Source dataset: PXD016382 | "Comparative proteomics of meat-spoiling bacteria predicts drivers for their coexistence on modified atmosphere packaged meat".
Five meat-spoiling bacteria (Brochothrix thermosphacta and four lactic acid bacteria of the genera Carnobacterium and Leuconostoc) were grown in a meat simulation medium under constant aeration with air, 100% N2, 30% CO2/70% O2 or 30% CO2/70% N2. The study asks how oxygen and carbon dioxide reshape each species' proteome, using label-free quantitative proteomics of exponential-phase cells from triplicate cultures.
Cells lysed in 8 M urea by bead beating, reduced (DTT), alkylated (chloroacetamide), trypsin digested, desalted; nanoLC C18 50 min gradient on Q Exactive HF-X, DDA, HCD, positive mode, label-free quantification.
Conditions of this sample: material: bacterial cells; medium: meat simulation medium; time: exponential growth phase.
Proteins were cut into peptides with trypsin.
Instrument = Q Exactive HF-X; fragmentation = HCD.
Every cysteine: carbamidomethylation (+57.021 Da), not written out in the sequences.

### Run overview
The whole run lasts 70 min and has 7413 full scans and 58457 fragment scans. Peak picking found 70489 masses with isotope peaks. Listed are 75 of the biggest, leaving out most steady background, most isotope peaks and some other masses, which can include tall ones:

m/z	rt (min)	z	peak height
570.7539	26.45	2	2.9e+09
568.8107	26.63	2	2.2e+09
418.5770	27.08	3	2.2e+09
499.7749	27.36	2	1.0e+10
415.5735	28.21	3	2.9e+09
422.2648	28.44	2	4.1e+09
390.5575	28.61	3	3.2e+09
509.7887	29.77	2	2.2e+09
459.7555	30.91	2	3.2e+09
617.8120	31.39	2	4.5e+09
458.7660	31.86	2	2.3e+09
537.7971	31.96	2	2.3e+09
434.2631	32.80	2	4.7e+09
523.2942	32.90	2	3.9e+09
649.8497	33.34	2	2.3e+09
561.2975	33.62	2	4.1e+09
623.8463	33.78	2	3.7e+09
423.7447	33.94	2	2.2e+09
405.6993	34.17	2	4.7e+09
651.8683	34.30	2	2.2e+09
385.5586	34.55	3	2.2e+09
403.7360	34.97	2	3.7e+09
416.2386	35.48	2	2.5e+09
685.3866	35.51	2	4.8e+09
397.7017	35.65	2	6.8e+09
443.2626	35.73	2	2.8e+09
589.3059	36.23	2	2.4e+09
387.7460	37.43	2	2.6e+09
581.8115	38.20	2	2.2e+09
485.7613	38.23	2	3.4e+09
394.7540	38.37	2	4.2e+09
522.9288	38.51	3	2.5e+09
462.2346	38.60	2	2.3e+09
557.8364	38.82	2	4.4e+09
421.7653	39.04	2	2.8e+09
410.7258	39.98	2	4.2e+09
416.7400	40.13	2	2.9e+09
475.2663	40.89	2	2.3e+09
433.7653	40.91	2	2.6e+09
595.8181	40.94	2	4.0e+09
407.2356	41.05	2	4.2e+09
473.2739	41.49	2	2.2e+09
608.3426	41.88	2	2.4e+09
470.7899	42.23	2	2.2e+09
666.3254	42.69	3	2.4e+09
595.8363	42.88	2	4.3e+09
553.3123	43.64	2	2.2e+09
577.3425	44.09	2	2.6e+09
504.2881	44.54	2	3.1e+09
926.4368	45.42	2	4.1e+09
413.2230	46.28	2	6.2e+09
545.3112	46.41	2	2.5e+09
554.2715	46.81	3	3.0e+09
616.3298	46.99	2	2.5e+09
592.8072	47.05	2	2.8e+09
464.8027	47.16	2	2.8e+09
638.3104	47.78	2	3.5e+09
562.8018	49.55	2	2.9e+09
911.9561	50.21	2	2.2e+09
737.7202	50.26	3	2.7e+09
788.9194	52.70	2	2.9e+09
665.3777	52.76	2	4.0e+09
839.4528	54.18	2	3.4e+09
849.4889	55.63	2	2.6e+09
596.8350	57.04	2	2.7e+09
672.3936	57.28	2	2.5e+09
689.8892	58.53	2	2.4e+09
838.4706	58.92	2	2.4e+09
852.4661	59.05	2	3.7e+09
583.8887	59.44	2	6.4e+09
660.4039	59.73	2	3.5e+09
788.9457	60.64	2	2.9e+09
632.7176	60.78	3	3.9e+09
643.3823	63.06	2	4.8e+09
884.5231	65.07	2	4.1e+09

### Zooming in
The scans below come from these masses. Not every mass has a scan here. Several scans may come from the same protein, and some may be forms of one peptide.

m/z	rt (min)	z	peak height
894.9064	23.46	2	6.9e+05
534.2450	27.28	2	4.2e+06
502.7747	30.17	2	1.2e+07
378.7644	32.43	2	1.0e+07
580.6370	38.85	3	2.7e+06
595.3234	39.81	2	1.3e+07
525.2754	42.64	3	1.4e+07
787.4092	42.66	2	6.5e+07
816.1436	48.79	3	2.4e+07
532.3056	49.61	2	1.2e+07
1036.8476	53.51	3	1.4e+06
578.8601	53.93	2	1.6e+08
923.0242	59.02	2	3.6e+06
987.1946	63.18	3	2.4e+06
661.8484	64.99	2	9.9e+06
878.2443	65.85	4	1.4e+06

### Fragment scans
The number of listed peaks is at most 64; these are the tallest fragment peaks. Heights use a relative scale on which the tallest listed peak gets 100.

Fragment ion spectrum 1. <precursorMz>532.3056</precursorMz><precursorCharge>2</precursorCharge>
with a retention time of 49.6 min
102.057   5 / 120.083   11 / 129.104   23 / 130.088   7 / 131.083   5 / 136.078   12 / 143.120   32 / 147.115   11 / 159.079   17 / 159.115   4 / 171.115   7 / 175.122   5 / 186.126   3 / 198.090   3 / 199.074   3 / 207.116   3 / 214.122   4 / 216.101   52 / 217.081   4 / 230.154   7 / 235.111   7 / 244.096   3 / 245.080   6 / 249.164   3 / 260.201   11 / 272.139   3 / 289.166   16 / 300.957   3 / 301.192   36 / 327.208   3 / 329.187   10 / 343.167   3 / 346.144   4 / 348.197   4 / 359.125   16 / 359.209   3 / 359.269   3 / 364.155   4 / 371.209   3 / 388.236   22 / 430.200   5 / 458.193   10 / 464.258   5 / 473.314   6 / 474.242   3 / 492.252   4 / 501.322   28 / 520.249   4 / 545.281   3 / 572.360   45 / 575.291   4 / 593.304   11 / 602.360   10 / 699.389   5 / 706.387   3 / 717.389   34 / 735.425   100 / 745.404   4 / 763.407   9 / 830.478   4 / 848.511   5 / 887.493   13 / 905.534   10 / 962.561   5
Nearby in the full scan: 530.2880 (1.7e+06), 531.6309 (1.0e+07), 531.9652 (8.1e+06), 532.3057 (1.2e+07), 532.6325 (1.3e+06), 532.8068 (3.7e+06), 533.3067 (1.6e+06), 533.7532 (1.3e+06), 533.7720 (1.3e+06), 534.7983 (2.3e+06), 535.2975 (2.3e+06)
Annotated peaks: [(735.43, "y7"), (216.10, "b3"), (572.36, "y6"), (301.19, "a4"), (143.12, "internal GI-CO"), (501.32, "y5"), (388.24, "y4"), (159.08, "b2"), (289.17, "y3"), (136.08, "imm. Y"), (329.19, "b4"), (905.53, "y9"), (235.11, "internal YA"), (171.12, "internal GI"), (962.56, "y10"), (131.08, "a2"), (175.12, "y1"), (848.51, "y8"), (348.20, "internal IYA"), (492.25, "b5"), (214.12, "internal VGG"), (198.09, "b3-H2O"), (474.24, "b5-H2O"), (207.12, "internal YA-CO"), (272.14, "y3-NH3"), (545.28, "b6-H2O"), (327.21, "internal LVGG"), (371.21, "y4-NH3")]
Likeliest peptide: TGGIYALVGGR, probability 99%
Looks chimeric with: TKFSELGLDENVLK/3 at m/z 531.63, with y1 147.12, b2 230.15, y2 260.20, y3 359.27, b4 464.26, y4 473.31, b5 593.30, y5 602.36, b6 706.39, y6 717.39, b7 763.41, y7 830.48, y8 887.49

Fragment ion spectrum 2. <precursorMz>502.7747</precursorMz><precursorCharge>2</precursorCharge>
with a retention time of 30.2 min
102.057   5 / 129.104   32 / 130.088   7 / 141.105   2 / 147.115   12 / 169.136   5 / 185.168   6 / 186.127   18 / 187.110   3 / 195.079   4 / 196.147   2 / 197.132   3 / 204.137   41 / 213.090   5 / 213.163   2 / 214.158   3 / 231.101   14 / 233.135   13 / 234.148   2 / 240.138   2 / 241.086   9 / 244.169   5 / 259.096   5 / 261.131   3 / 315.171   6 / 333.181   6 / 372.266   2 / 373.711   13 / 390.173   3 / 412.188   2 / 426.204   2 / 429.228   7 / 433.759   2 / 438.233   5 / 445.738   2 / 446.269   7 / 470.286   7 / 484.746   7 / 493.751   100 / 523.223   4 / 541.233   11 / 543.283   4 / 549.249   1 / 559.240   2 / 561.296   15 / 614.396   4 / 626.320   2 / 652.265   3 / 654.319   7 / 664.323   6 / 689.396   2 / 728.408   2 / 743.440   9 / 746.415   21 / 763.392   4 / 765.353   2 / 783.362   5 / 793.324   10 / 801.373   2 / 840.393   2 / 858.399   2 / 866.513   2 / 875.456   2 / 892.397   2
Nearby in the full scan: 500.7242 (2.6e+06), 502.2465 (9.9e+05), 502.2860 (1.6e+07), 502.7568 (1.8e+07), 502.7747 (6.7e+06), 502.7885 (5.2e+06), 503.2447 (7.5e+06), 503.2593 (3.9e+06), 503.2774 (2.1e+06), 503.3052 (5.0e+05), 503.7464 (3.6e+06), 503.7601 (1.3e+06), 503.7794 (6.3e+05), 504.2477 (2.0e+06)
Annotated peaks: [(147.12, "y1"), (130.09, "y1-NH3"), (654.32, "b6-H2O"), (664.32, "y6"), (763.39, "y7"), (214.16, "a2"), (234.15, "y2"), (840.39, "b8-H2O")]
Likeliest peptide: QIVSEDVSK, probability 90%

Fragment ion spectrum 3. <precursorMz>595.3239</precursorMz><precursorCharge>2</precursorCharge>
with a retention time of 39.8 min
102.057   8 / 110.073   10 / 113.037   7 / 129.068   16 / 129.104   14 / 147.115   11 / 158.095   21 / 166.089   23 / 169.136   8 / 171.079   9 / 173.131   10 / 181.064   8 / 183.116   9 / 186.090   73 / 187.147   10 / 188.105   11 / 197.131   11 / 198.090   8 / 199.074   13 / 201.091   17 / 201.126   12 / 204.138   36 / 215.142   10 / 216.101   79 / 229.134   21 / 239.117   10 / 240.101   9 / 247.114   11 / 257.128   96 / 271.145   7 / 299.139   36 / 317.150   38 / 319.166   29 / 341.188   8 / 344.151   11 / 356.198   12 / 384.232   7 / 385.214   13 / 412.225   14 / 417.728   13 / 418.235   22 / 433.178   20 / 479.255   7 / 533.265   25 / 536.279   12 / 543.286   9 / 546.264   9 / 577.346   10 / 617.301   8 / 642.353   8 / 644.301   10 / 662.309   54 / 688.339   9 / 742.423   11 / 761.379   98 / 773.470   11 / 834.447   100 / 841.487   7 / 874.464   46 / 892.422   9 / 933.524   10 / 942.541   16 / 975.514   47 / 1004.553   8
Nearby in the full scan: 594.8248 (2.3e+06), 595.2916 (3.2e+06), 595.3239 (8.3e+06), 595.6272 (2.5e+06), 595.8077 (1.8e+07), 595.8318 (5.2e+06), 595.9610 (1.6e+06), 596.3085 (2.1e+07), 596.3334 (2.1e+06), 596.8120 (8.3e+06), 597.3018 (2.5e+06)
Annotated peaks: [(834.45, "y8"), (257.13, "b3"), (186.09, "b2"), (229.13, "a3"), (158.10, "a2"), (433.18, "internal PGYD"), (129.10, "y1-H2O"), (417.73, "y8^2"), (201.13, "y2-NH3"), (356.20, "b4"), (147.12, "y1"), (933.52, "y9"), (239.12, "b3-H2O"), (546.26, "internal PGYDI"), (240.10, "b3-NH3"), (1004.55, "y10"), (617.30, "internal PGYDIA")]
Likeliest peptide: NAAVPGYDIAAK, probability 90%

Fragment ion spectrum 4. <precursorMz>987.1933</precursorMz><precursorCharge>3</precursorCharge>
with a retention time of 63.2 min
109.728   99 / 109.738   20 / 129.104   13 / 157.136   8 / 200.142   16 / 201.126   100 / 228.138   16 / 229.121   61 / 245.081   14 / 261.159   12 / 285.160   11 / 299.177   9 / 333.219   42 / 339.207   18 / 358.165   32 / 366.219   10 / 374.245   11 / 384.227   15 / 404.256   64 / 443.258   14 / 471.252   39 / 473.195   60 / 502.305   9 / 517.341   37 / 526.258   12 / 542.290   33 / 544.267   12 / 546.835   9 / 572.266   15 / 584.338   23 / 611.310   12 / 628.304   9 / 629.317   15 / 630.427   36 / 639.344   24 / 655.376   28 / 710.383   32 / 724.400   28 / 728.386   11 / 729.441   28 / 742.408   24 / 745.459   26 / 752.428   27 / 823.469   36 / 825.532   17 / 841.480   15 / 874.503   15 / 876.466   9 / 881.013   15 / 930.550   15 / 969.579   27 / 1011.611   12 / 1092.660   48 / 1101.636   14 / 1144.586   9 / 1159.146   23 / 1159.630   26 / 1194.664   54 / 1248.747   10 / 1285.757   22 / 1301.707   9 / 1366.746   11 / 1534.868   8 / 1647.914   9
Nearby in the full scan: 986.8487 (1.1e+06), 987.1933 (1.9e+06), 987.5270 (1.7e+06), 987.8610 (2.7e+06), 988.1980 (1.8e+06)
Annotated peaks: [(201.13, "a2"), (229.12, "b2"), (473.20, "b4"), (1194.66, "y22^2"), (358.17, "b3"), (1159.15, "y21^2"), (825.53, "y7"), (881.01, "y16^2"), (572.27, "b5"), (930.55, "y17^2"), (443.26, "internal IIES"), (1101.64, "y20^2"), (129.10, "y1-H2O"), (544.27, "a5"), (261.16, "y2"), (374.25, "y3"), (1647.91, "y15"), (502.31, "y4"), (1301.71, "y24^2")]
Likeliest peptide: DIEDVADDNLVIIESGHLGEPILQLNK, probability 90%

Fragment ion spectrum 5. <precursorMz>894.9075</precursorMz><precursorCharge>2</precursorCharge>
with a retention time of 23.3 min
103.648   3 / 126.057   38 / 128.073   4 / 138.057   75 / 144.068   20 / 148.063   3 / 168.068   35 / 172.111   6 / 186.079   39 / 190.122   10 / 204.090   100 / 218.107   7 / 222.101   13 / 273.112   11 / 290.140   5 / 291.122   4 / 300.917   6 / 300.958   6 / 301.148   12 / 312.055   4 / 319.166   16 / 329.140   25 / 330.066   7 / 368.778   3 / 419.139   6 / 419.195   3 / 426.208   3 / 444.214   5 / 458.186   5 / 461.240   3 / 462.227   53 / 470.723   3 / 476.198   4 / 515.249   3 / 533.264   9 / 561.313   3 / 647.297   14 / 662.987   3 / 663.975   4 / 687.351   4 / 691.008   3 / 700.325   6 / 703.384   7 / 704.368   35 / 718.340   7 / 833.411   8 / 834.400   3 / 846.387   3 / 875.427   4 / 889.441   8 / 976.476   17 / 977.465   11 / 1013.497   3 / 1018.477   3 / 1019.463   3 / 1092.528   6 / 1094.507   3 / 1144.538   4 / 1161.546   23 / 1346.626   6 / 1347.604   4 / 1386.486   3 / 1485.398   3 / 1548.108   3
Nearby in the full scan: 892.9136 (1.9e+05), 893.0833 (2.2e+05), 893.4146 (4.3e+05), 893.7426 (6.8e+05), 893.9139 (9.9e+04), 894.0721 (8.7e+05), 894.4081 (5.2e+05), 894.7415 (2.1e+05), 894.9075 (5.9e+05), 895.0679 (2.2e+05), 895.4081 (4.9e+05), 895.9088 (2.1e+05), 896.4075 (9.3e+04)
Annotated peaks: -
Likeliest peptide: no confident match

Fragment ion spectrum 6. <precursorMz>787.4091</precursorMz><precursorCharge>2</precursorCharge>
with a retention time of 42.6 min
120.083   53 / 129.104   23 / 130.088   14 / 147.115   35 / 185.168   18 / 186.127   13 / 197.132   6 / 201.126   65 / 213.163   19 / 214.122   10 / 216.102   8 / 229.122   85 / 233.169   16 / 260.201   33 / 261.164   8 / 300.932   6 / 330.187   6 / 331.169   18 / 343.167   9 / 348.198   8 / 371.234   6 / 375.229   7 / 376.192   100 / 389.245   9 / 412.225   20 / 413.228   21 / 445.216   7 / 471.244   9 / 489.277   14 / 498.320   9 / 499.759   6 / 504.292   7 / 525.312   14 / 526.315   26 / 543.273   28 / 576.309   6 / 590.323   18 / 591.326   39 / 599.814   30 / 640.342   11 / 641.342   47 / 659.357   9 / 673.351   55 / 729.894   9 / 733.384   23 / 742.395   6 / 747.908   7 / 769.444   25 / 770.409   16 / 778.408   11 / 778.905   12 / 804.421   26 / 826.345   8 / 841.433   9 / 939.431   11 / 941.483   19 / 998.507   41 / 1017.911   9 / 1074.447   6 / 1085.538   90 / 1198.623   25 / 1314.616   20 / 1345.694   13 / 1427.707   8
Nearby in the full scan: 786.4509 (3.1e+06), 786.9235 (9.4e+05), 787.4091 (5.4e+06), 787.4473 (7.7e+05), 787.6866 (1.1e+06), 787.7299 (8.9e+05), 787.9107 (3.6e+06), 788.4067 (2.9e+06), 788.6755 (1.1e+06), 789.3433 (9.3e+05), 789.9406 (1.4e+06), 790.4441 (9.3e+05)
Annotated peaks: [(376.19, "b3"), (1085.54, "y10"), (229.12, "b2"), (201.13, "a2"), (673.35, "y12^2"), (120.08, "imm. F"), (998.51, "y9"), (147.12, "y1"), (260.20, "y2"), (599.81, "y11^2"), (543.27, "y10^2"), (804.42, "y7"), (1198.62, "y11"), (129.10, "y1-H2O"), (733.38, "y6"), (1314.62, "b12"), (941.48, "y8"), (233.17, "internal IF-CO"), (489.28, "b4"), (130.09, "y1-NH3"), (1345.69, "y12"), (778.91, "parent-H2O^2 M+1"), (778.41, "parent-H2O^2"), (841.43, "b8"), (471.24, "y8^2"), (389.25, "y3"), (729.89, "y13^2"), (261.16, "internal IF"), (216.10, "internal SQ"), (348.20, "a3"), (1427.71, "b13"), (576.31, "b5"), (499.76, "y9^2"), (371.23, "y3-H2O")]
Likeliest peptide: DIFISGHASQEELK, probability 99%

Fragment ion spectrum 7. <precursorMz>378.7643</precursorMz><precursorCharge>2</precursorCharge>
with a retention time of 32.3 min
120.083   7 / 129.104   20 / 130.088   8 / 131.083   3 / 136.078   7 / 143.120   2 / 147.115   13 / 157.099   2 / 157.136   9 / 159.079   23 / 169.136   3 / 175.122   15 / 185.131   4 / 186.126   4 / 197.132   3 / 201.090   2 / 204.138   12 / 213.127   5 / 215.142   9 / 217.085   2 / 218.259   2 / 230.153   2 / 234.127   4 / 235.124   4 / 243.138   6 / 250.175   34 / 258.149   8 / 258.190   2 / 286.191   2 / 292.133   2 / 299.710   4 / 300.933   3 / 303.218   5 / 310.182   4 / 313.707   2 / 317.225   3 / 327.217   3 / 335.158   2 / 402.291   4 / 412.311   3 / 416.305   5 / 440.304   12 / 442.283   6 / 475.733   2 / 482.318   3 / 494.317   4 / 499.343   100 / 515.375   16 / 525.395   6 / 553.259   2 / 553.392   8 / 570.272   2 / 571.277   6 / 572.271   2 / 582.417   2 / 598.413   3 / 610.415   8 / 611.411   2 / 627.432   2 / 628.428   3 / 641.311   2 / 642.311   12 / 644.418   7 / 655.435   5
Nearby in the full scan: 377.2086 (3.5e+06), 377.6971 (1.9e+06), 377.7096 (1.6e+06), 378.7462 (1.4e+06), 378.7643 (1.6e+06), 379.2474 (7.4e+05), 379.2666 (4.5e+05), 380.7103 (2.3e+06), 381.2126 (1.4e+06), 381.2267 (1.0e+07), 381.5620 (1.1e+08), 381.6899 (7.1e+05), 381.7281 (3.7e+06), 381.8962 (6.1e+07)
Annotated peaks: [(129.10, "y1-H2O"), (147.12, "y1"), (440.30, "b4"), (204.14, "y2"), (130.09, "y1-NH3"), (610.42, "b6"), (553.39, "b5"), (525.40, "a5"), (186.13, "y2-H2O"), (412.31, "a4"), (317.23, "y3"), (327.22, "b3"), (582.42, "a6")]
Likeliest peptide: RVAILGK, probability 85%

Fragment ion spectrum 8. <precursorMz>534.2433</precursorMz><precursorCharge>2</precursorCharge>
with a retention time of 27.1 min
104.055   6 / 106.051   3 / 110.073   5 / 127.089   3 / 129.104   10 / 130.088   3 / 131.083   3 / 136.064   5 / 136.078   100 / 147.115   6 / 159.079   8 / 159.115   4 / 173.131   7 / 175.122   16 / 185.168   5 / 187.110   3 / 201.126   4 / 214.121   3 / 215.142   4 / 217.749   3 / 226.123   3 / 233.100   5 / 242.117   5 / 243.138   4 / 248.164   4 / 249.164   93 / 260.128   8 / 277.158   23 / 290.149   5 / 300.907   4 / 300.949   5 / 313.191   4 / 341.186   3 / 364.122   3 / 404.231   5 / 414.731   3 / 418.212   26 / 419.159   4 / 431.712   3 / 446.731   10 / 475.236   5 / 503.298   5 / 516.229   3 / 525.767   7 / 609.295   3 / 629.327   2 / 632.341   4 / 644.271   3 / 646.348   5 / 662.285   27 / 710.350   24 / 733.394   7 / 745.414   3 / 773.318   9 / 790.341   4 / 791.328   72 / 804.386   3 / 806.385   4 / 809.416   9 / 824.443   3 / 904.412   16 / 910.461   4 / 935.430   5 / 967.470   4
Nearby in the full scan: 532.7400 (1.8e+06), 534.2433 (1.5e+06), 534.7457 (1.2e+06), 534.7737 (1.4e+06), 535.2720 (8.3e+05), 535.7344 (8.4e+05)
Annotated peaks: [(136.08, "imm. Y"), (249.16, "a2"), (791.33, "y6"), (662.29, "y5"), (418.21, "y3"), (277.16, "b2"), (175.12, "y1"), (904.41, "y7"), (773.32, "y6-H2O"), (290.15, "y2"), (215.14, "internal LE-CO"), (243.14, "internal LE"), (644.27, "y5-H2O")]
Likeliest peptide: YLEEN(deam)QDR, probability 98%

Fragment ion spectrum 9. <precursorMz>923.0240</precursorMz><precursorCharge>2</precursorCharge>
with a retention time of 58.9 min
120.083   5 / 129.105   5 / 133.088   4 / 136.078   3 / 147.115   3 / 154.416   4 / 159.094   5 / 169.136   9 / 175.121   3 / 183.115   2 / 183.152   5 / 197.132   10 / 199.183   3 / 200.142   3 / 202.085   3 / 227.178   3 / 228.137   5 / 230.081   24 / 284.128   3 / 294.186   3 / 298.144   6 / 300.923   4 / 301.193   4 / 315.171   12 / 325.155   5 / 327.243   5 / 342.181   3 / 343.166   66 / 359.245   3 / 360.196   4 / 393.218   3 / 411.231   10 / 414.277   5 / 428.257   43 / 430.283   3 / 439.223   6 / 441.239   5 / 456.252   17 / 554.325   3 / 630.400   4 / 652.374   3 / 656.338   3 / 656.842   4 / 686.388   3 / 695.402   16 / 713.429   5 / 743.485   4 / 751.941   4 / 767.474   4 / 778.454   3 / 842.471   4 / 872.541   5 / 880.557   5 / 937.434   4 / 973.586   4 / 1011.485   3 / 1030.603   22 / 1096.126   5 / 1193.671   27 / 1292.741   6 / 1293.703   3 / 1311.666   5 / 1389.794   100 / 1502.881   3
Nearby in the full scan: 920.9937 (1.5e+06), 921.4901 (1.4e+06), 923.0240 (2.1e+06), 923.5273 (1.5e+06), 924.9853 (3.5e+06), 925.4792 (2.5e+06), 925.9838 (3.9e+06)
Annotated peaks: [(1389.79, "y13"), (343.17, "b3"), (428.26, "y8-NH3^2"), (1193.67, "y11"), (230.08, "internal NN(deam)"), (1030.60, "y10"), (456.25, "b4"), (695.40, "y13^2"), (315.17, "a3"), (197.13, "internal PV"), (169.14, "internal PV-CO"), (1292.74, "y12"), (439.22, "b4-NH3"), (325.16, "b3-H2O"), (872.54, "y8"), (228.14, "b2"), (973.59, "y9"), (360.20, "internal PVY"), (743.49, "y7"), (630.40, "y6"), (751.94, "y14^2"), (652.37, "b6"), (430.28, "y4"), (200.14, "a2"), (175.12, "y1"), (686.39, "y13-H2O^2"), (1502.88, "y14"), (359.25, "y3"), (136.08, "imm. Y"), (202.09, "internal NN(deam)-CO")]
Likeliest peptide: INN(deam)IPVYGTELTVALAR, probability 80%; else IN(deam)NIPVYGTELTVALAR, probability 20%

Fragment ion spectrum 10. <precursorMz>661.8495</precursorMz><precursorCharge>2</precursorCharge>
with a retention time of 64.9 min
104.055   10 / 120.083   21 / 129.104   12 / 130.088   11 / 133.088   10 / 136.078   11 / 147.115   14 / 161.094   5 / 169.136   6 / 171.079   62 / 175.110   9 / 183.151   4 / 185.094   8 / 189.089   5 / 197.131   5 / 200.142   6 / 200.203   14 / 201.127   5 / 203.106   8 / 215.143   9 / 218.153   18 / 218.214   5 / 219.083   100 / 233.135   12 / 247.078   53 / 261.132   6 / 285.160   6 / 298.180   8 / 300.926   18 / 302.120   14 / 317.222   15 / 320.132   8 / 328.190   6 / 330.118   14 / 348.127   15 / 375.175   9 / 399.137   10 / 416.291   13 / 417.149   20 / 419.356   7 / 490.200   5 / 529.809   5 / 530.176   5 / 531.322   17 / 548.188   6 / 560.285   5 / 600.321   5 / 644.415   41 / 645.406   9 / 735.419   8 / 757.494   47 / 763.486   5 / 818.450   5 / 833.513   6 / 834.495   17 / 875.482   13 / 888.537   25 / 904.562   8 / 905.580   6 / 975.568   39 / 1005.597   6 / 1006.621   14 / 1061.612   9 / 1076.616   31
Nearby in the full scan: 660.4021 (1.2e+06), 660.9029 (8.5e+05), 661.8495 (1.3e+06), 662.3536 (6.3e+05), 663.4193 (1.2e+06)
Annotated peaks: [(219.08, "a2"), (171.08, "internal TS-H2O"), (247.08, "b2"), (757.49, "y7"), (975.57, "y9"), (1076.62, "y10"), (888.54, "y8"), (417.15, "b4-H2O"), (218.15, "y2"), (531.32, "y5"), (317.22, "y3"), (348.13, "b3"), (330.12, "b3-H2O"), (147.12, "y1"), (416.29, "y4"), (129.10, "y1-H2O"), (130.09, "y1-NH3"), (104.06, "imm. M"), (320.13, "a3"), (328.19, "internal LDV"), (548.19, "b5-H2O"), (200.14, "y2-H2O"), (189.09, "internal TS"), (529.81, "y10-H2O^2"), (201.13, "y2-NH3"), (161.09, "internal TS-CO")]
Likeliest peptide: DMTSMLLDVVAK, probability 99%

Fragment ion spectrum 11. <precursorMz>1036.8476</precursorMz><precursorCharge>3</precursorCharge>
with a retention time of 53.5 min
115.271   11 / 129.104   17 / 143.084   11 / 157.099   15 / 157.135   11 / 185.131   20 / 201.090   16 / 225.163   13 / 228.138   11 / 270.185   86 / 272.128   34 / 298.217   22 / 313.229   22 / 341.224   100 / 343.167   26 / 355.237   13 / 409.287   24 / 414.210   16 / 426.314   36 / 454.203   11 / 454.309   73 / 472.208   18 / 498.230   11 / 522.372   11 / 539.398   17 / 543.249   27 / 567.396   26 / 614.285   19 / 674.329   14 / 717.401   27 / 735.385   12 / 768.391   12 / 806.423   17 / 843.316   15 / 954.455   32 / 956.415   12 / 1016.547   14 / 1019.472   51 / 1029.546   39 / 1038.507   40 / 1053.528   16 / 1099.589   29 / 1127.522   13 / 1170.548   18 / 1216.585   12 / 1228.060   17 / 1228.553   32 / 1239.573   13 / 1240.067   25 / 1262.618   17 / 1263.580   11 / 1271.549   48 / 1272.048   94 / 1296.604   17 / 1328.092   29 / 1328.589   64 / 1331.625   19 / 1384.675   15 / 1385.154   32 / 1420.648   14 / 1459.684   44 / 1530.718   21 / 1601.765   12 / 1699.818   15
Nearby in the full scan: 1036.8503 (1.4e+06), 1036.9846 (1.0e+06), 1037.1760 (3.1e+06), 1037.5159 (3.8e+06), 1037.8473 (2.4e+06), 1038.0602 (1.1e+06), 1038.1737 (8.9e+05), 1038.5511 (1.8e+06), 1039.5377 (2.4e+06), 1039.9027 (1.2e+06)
Annotated peaks: [(341.22, "b4"), (1272.05, "y24^2 M+1"), (270.19, "b3"), (454.31, "b5"), (1328.59, "y25^2 M+1"), (1271.55, "y24^2"), (426.31, "a5"), (1228.55, "y23^2 M+1"), (1328.09, "y25^2"), (567.40, "b6"), (1240.07, "y24-CH4SO^2 M+1"), (298.22, "internal LAL"), (313.23, "a4"), (1170.55, "y22^2"), (806.42, "y7"), (1228.06, "y23^2"), (129.10, "a2"), (539.40, "a6"), (157.10, "b2"), (1699.82, "y16"), (1239.57, "y24-CH4SO^2"), (735.39, "y6")]
Likeliest peptide: GVLALLSDSSEAEHPGYTSSDSVAAQEM(ox)LK, probability 60%

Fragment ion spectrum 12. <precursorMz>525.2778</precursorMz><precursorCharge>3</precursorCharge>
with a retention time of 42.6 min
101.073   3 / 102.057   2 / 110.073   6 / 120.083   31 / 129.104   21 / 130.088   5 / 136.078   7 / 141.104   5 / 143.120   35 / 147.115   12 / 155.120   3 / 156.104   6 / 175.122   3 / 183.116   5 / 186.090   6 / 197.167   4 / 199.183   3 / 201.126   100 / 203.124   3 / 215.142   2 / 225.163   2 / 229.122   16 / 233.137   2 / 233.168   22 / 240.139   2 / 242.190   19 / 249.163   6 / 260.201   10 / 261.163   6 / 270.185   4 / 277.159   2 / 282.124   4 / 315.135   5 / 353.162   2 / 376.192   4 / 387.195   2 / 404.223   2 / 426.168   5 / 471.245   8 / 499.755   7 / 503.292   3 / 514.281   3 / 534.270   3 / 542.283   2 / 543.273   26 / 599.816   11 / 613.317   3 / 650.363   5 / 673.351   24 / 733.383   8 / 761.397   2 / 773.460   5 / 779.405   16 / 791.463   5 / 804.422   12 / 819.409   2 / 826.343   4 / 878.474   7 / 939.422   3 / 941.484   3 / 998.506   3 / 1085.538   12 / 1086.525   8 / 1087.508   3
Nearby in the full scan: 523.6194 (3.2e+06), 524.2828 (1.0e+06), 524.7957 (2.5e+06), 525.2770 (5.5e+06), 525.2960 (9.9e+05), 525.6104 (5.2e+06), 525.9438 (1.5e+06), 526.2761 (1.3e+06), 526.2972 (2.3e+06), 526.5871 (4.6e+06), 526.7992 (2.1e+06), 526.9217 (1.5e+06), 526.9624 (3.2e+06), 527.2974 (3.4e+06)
The same neutral mass as scan 6, in a different charge state and at about the same time. Shared peaks include that scan's y8, y8^2, y9, y9^2, y10, y10^2, y11^2 and y12^2.
Annotated peaks: [(201.13, "a2"), (120.08, "imm. F"), (543.27, "y10^2"), (673.35, "y12^2"), (233.17, "internal IF-CO"), (129.10, "y1-H2O"), (242.19, "y2-H2O"), (229.12, "b2"), (1085.54, "y10"), (147.12, "y1"), (804.42, "y7"), (599.82, "y11^2"), (260.20, "y2"), (471.25, "y8^2"), (733.38, "y6"), (499.76, "y9^2"), (261.16, "internal IF"), (110.07, "imm. H"), (130.09, "y1-NH3"), (282.12, "internal SGH"), (376.19, "b3"), (998.51, "y9"), (101.07, "imm. Q"), (941.48, "y8"), (534.27, "y10-H2O^2"), (353.16, "internal SGHA"), (102.06, "imm. E")]
Likeliest peptide: DIFISGHASQEELK, probability 90%

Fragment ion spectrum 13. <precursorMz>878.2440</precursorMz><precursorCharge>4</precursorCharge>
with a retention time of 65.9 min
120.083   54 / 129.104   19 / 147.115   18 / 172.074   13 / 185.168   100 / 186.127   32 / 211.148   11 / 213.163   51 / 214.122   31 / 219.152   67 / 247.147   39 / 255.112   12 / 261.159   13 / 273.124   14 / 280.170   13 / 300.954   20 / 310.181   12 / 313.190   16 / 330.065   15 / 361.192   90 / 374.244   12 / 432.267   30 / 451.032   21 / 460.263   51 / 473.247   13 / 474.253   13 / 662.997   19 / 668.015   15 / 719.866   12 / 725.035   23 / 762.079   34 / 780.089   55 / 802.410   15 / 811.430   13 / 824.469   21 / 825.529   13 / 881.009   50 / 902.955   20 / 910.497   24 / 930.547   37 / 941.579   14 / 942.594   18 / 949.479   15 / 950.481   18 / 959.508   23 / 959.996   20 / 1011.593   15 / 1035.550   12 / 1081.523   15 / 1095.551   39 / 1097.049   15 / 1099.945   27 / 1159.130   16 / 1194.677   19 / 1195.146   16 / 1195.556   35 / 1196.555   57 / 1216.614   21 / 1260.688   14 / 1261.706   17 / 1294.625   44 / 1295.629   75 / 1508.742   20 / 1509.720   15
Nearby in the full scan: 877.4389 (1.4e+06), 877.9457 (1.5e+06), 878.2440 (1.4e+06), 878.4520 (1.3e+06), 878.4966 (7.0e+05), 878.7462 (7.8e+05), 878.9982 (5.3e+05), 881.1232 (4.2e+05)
Compared with scan 4, the neutral mass is about 550.39 Da heavier. The peaks in common include that scan's y2, y3, y7, y16^2, y17^2 and y21^2.
Annotated peaks: [(185.17, "a2"), (213.16, "b2"), (881.01, "y16^2"), (930.55, "y17^2"), (1099.95, "y30^3"), (824.47, "y15^2"), (129.10, "y1-H2O"), (147.12, "y1"), (1159.13, "y21^2"), (1011.59, "y9"), (825.53, "y7"), (261.16, "y2"), (374.24, "y3")]
Likeliest peptide: IVPLKDIEDVADDNLVIIESGHLGEPILQLNK, probability 90%
Looks chimeric with: FVNVVDMFSLEYYK/2 at m/z 877.44, with b2 247.15, y2 310.18, b3 361.19, b4 460.26, y3 473.25, y6 802.41, y7 949.48, y9 1195.56, y10 1294.63

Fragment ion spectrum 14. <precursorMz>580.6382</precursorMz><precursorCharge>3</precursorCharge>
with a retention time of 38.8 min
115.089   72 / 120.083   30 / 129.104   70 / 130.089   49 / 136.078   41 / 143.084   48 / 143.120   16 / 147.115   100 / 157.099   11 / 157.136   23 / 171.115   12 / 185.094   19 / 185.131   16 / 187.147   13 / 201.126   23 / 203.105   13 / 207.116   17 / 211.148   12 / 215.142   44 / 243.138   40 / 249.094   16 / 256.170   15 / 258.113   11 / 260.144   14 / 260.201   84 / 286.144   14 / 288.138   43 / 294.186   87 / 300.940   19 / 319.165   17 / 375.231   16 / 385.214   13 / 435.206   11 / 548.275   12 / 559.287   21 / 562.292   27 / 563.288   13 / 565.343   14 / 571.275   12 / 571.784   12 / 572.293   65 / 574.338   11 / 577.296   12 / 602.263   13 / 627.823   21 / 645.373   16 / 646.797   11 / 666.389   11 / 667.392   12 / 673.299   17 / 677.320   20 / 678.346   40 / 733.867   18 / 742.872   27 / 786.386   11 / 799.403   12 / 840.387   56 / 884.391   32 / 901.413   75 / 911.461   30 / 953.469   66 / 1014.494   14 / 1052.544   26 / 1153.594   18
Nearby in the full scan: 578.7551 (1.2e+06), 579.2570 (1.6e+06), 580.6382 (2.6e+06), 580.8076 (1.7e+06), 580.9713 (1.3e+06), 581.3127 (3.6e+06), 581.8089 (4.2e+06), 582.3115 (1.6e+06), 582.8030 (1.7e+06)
Annotated peaks: [(147.12, "y1"), (115.09, "a2"), (129.10, "y1-H2O"), (953.47, "y8"), (840.39, "y7"), (130.09, "y1-NH3"), (143.08, "b2"), (136.08, "imm. Y"), (678.35, "y12^2"), (742.87, "y13^2"), (562.29, "y5"), (1052.54, "y9"), (627.82, "y11^2"), (677.32, "y6"), (733.87, "y13-H2O^2"), (1153.59, "y10"), (319.17, "y3"), (256.17, "b3"), (385.21, "b4"), (577.30, "y10^2")]
Likeliest peptide: AALETTTVIYDKDGDK, probability 99%

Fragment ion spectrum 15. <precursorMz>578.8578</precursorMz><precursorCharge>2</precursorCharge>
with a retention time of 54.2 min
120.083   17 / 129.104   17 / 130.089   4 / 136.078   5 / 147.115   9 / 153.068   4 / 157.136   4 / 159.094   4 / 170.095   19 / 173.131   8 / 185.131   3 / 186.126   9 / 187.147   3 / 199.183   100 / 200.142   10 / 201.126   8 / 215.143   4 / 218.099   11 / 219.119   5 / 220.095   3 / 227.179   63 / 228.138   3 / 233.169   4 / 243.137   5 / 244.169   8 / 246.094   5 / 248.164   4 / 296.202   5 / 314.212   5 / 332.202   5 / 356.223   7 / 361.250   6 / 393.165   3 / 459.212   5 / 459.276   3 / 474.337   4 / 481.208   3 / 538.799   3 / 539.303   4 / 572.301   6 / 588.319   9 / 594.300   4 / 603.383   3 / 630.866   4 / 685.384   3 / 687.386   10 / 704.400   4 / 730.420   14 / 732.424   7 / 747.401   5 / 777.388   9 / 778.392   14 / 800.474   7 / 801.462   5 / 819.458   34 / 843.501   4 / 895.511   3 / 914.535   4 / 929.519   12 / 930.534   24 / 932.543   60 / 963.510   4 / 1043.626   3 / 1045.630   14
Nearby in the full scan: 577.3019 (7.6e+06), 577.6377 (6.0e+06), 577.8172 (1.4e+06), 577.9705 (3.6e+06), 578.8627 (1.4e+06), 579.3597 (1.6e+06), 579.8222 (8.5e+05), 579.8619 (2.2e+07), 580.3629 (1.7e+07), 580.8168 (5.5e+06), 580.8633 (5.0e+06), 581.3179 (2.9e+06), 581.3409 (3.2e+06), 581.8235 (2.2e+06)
Annotated peaks: [(199.18, "a2"), (227.18, "b2"), (930.53, "y10"), (129.10, "y1-H2O"), (730.42, "y8"), (147.12, "y1"), (186.13, "y2-H2O"), (296.20, "b3-H2O"), (314.21, "b3"), (130.09, "y1-NH3"), (843.50, "y9"), (228.14, "internal LGG"), (1043.63, "y11")]
Likeliest peptide: ILSLGGVAELGK, probability 90%

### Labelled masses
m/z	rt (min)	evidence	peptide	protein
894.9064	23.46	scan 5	unassigned	-
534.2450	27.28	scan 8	YLEEN(deam)QDR	rnjB
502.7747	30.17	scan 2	QIVSEDVSK	Penicillin-binding protein (A0A1D2LJQ6)
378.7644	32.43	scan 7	RVAILGK	rnjB
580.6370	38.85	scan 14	AALETTTVIYDKDGDK	Penicillin-binding protein (A0A1D2LJQ6)
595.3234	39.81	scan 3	NAAVPGYDIAAK	Penicillin-binding protein (A0A1D2LJQ6)
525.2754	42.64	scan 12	DIFISGHASQEELK	rnjB
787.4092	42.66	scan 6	DIFISGHASQEELK	rnjB
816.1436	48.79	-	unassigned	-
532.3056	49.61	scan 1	TGGIYALVGGR	Penicillin-binding protein (A0A1D2LJQ6)
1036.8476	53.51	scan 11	GVLALLSDSSEAEHPGYTSSDSVAAQEM(ox)LK (uncertain)	rnjB, if the peptide is right
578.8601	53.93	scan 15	ILSLGGVAELGK	rnjB
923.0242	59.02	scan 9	INN(deam)IPVYGTELTVALAR (site uncertain)	rnjB
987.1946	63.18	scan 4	DIEDVADDNLVIIESGHLGEPILQLNK	rnjB
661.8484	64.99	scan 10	DMTSMLLDVVAK	Penicillin-binding protein (A0A1D2LJQ6)
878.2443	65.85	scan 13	IVPLKDIEDVADDNLVIIESGHLGEPILQLNK	rnjB

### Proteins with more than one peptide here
- Scans 1, 2, 3, 10 and 14: 5 peptides of Penicillin-binding protein (CNY62_03345, A0A1D2LJQ6). These scans cover residues 64-79, 355-365, 531-551 and 556-567 of its 699 residues.
- Scans 4, 6, 7, 8, 9, 12, 13 and 15: 7 peptides of Ribonuclease J (rnjB, A0A1D2KR52). These scans cover residues 11-22, 59-66, 90-106, 253-259, 282-313 and 364-377 of its 558 residues. Scan 11 may belong here too.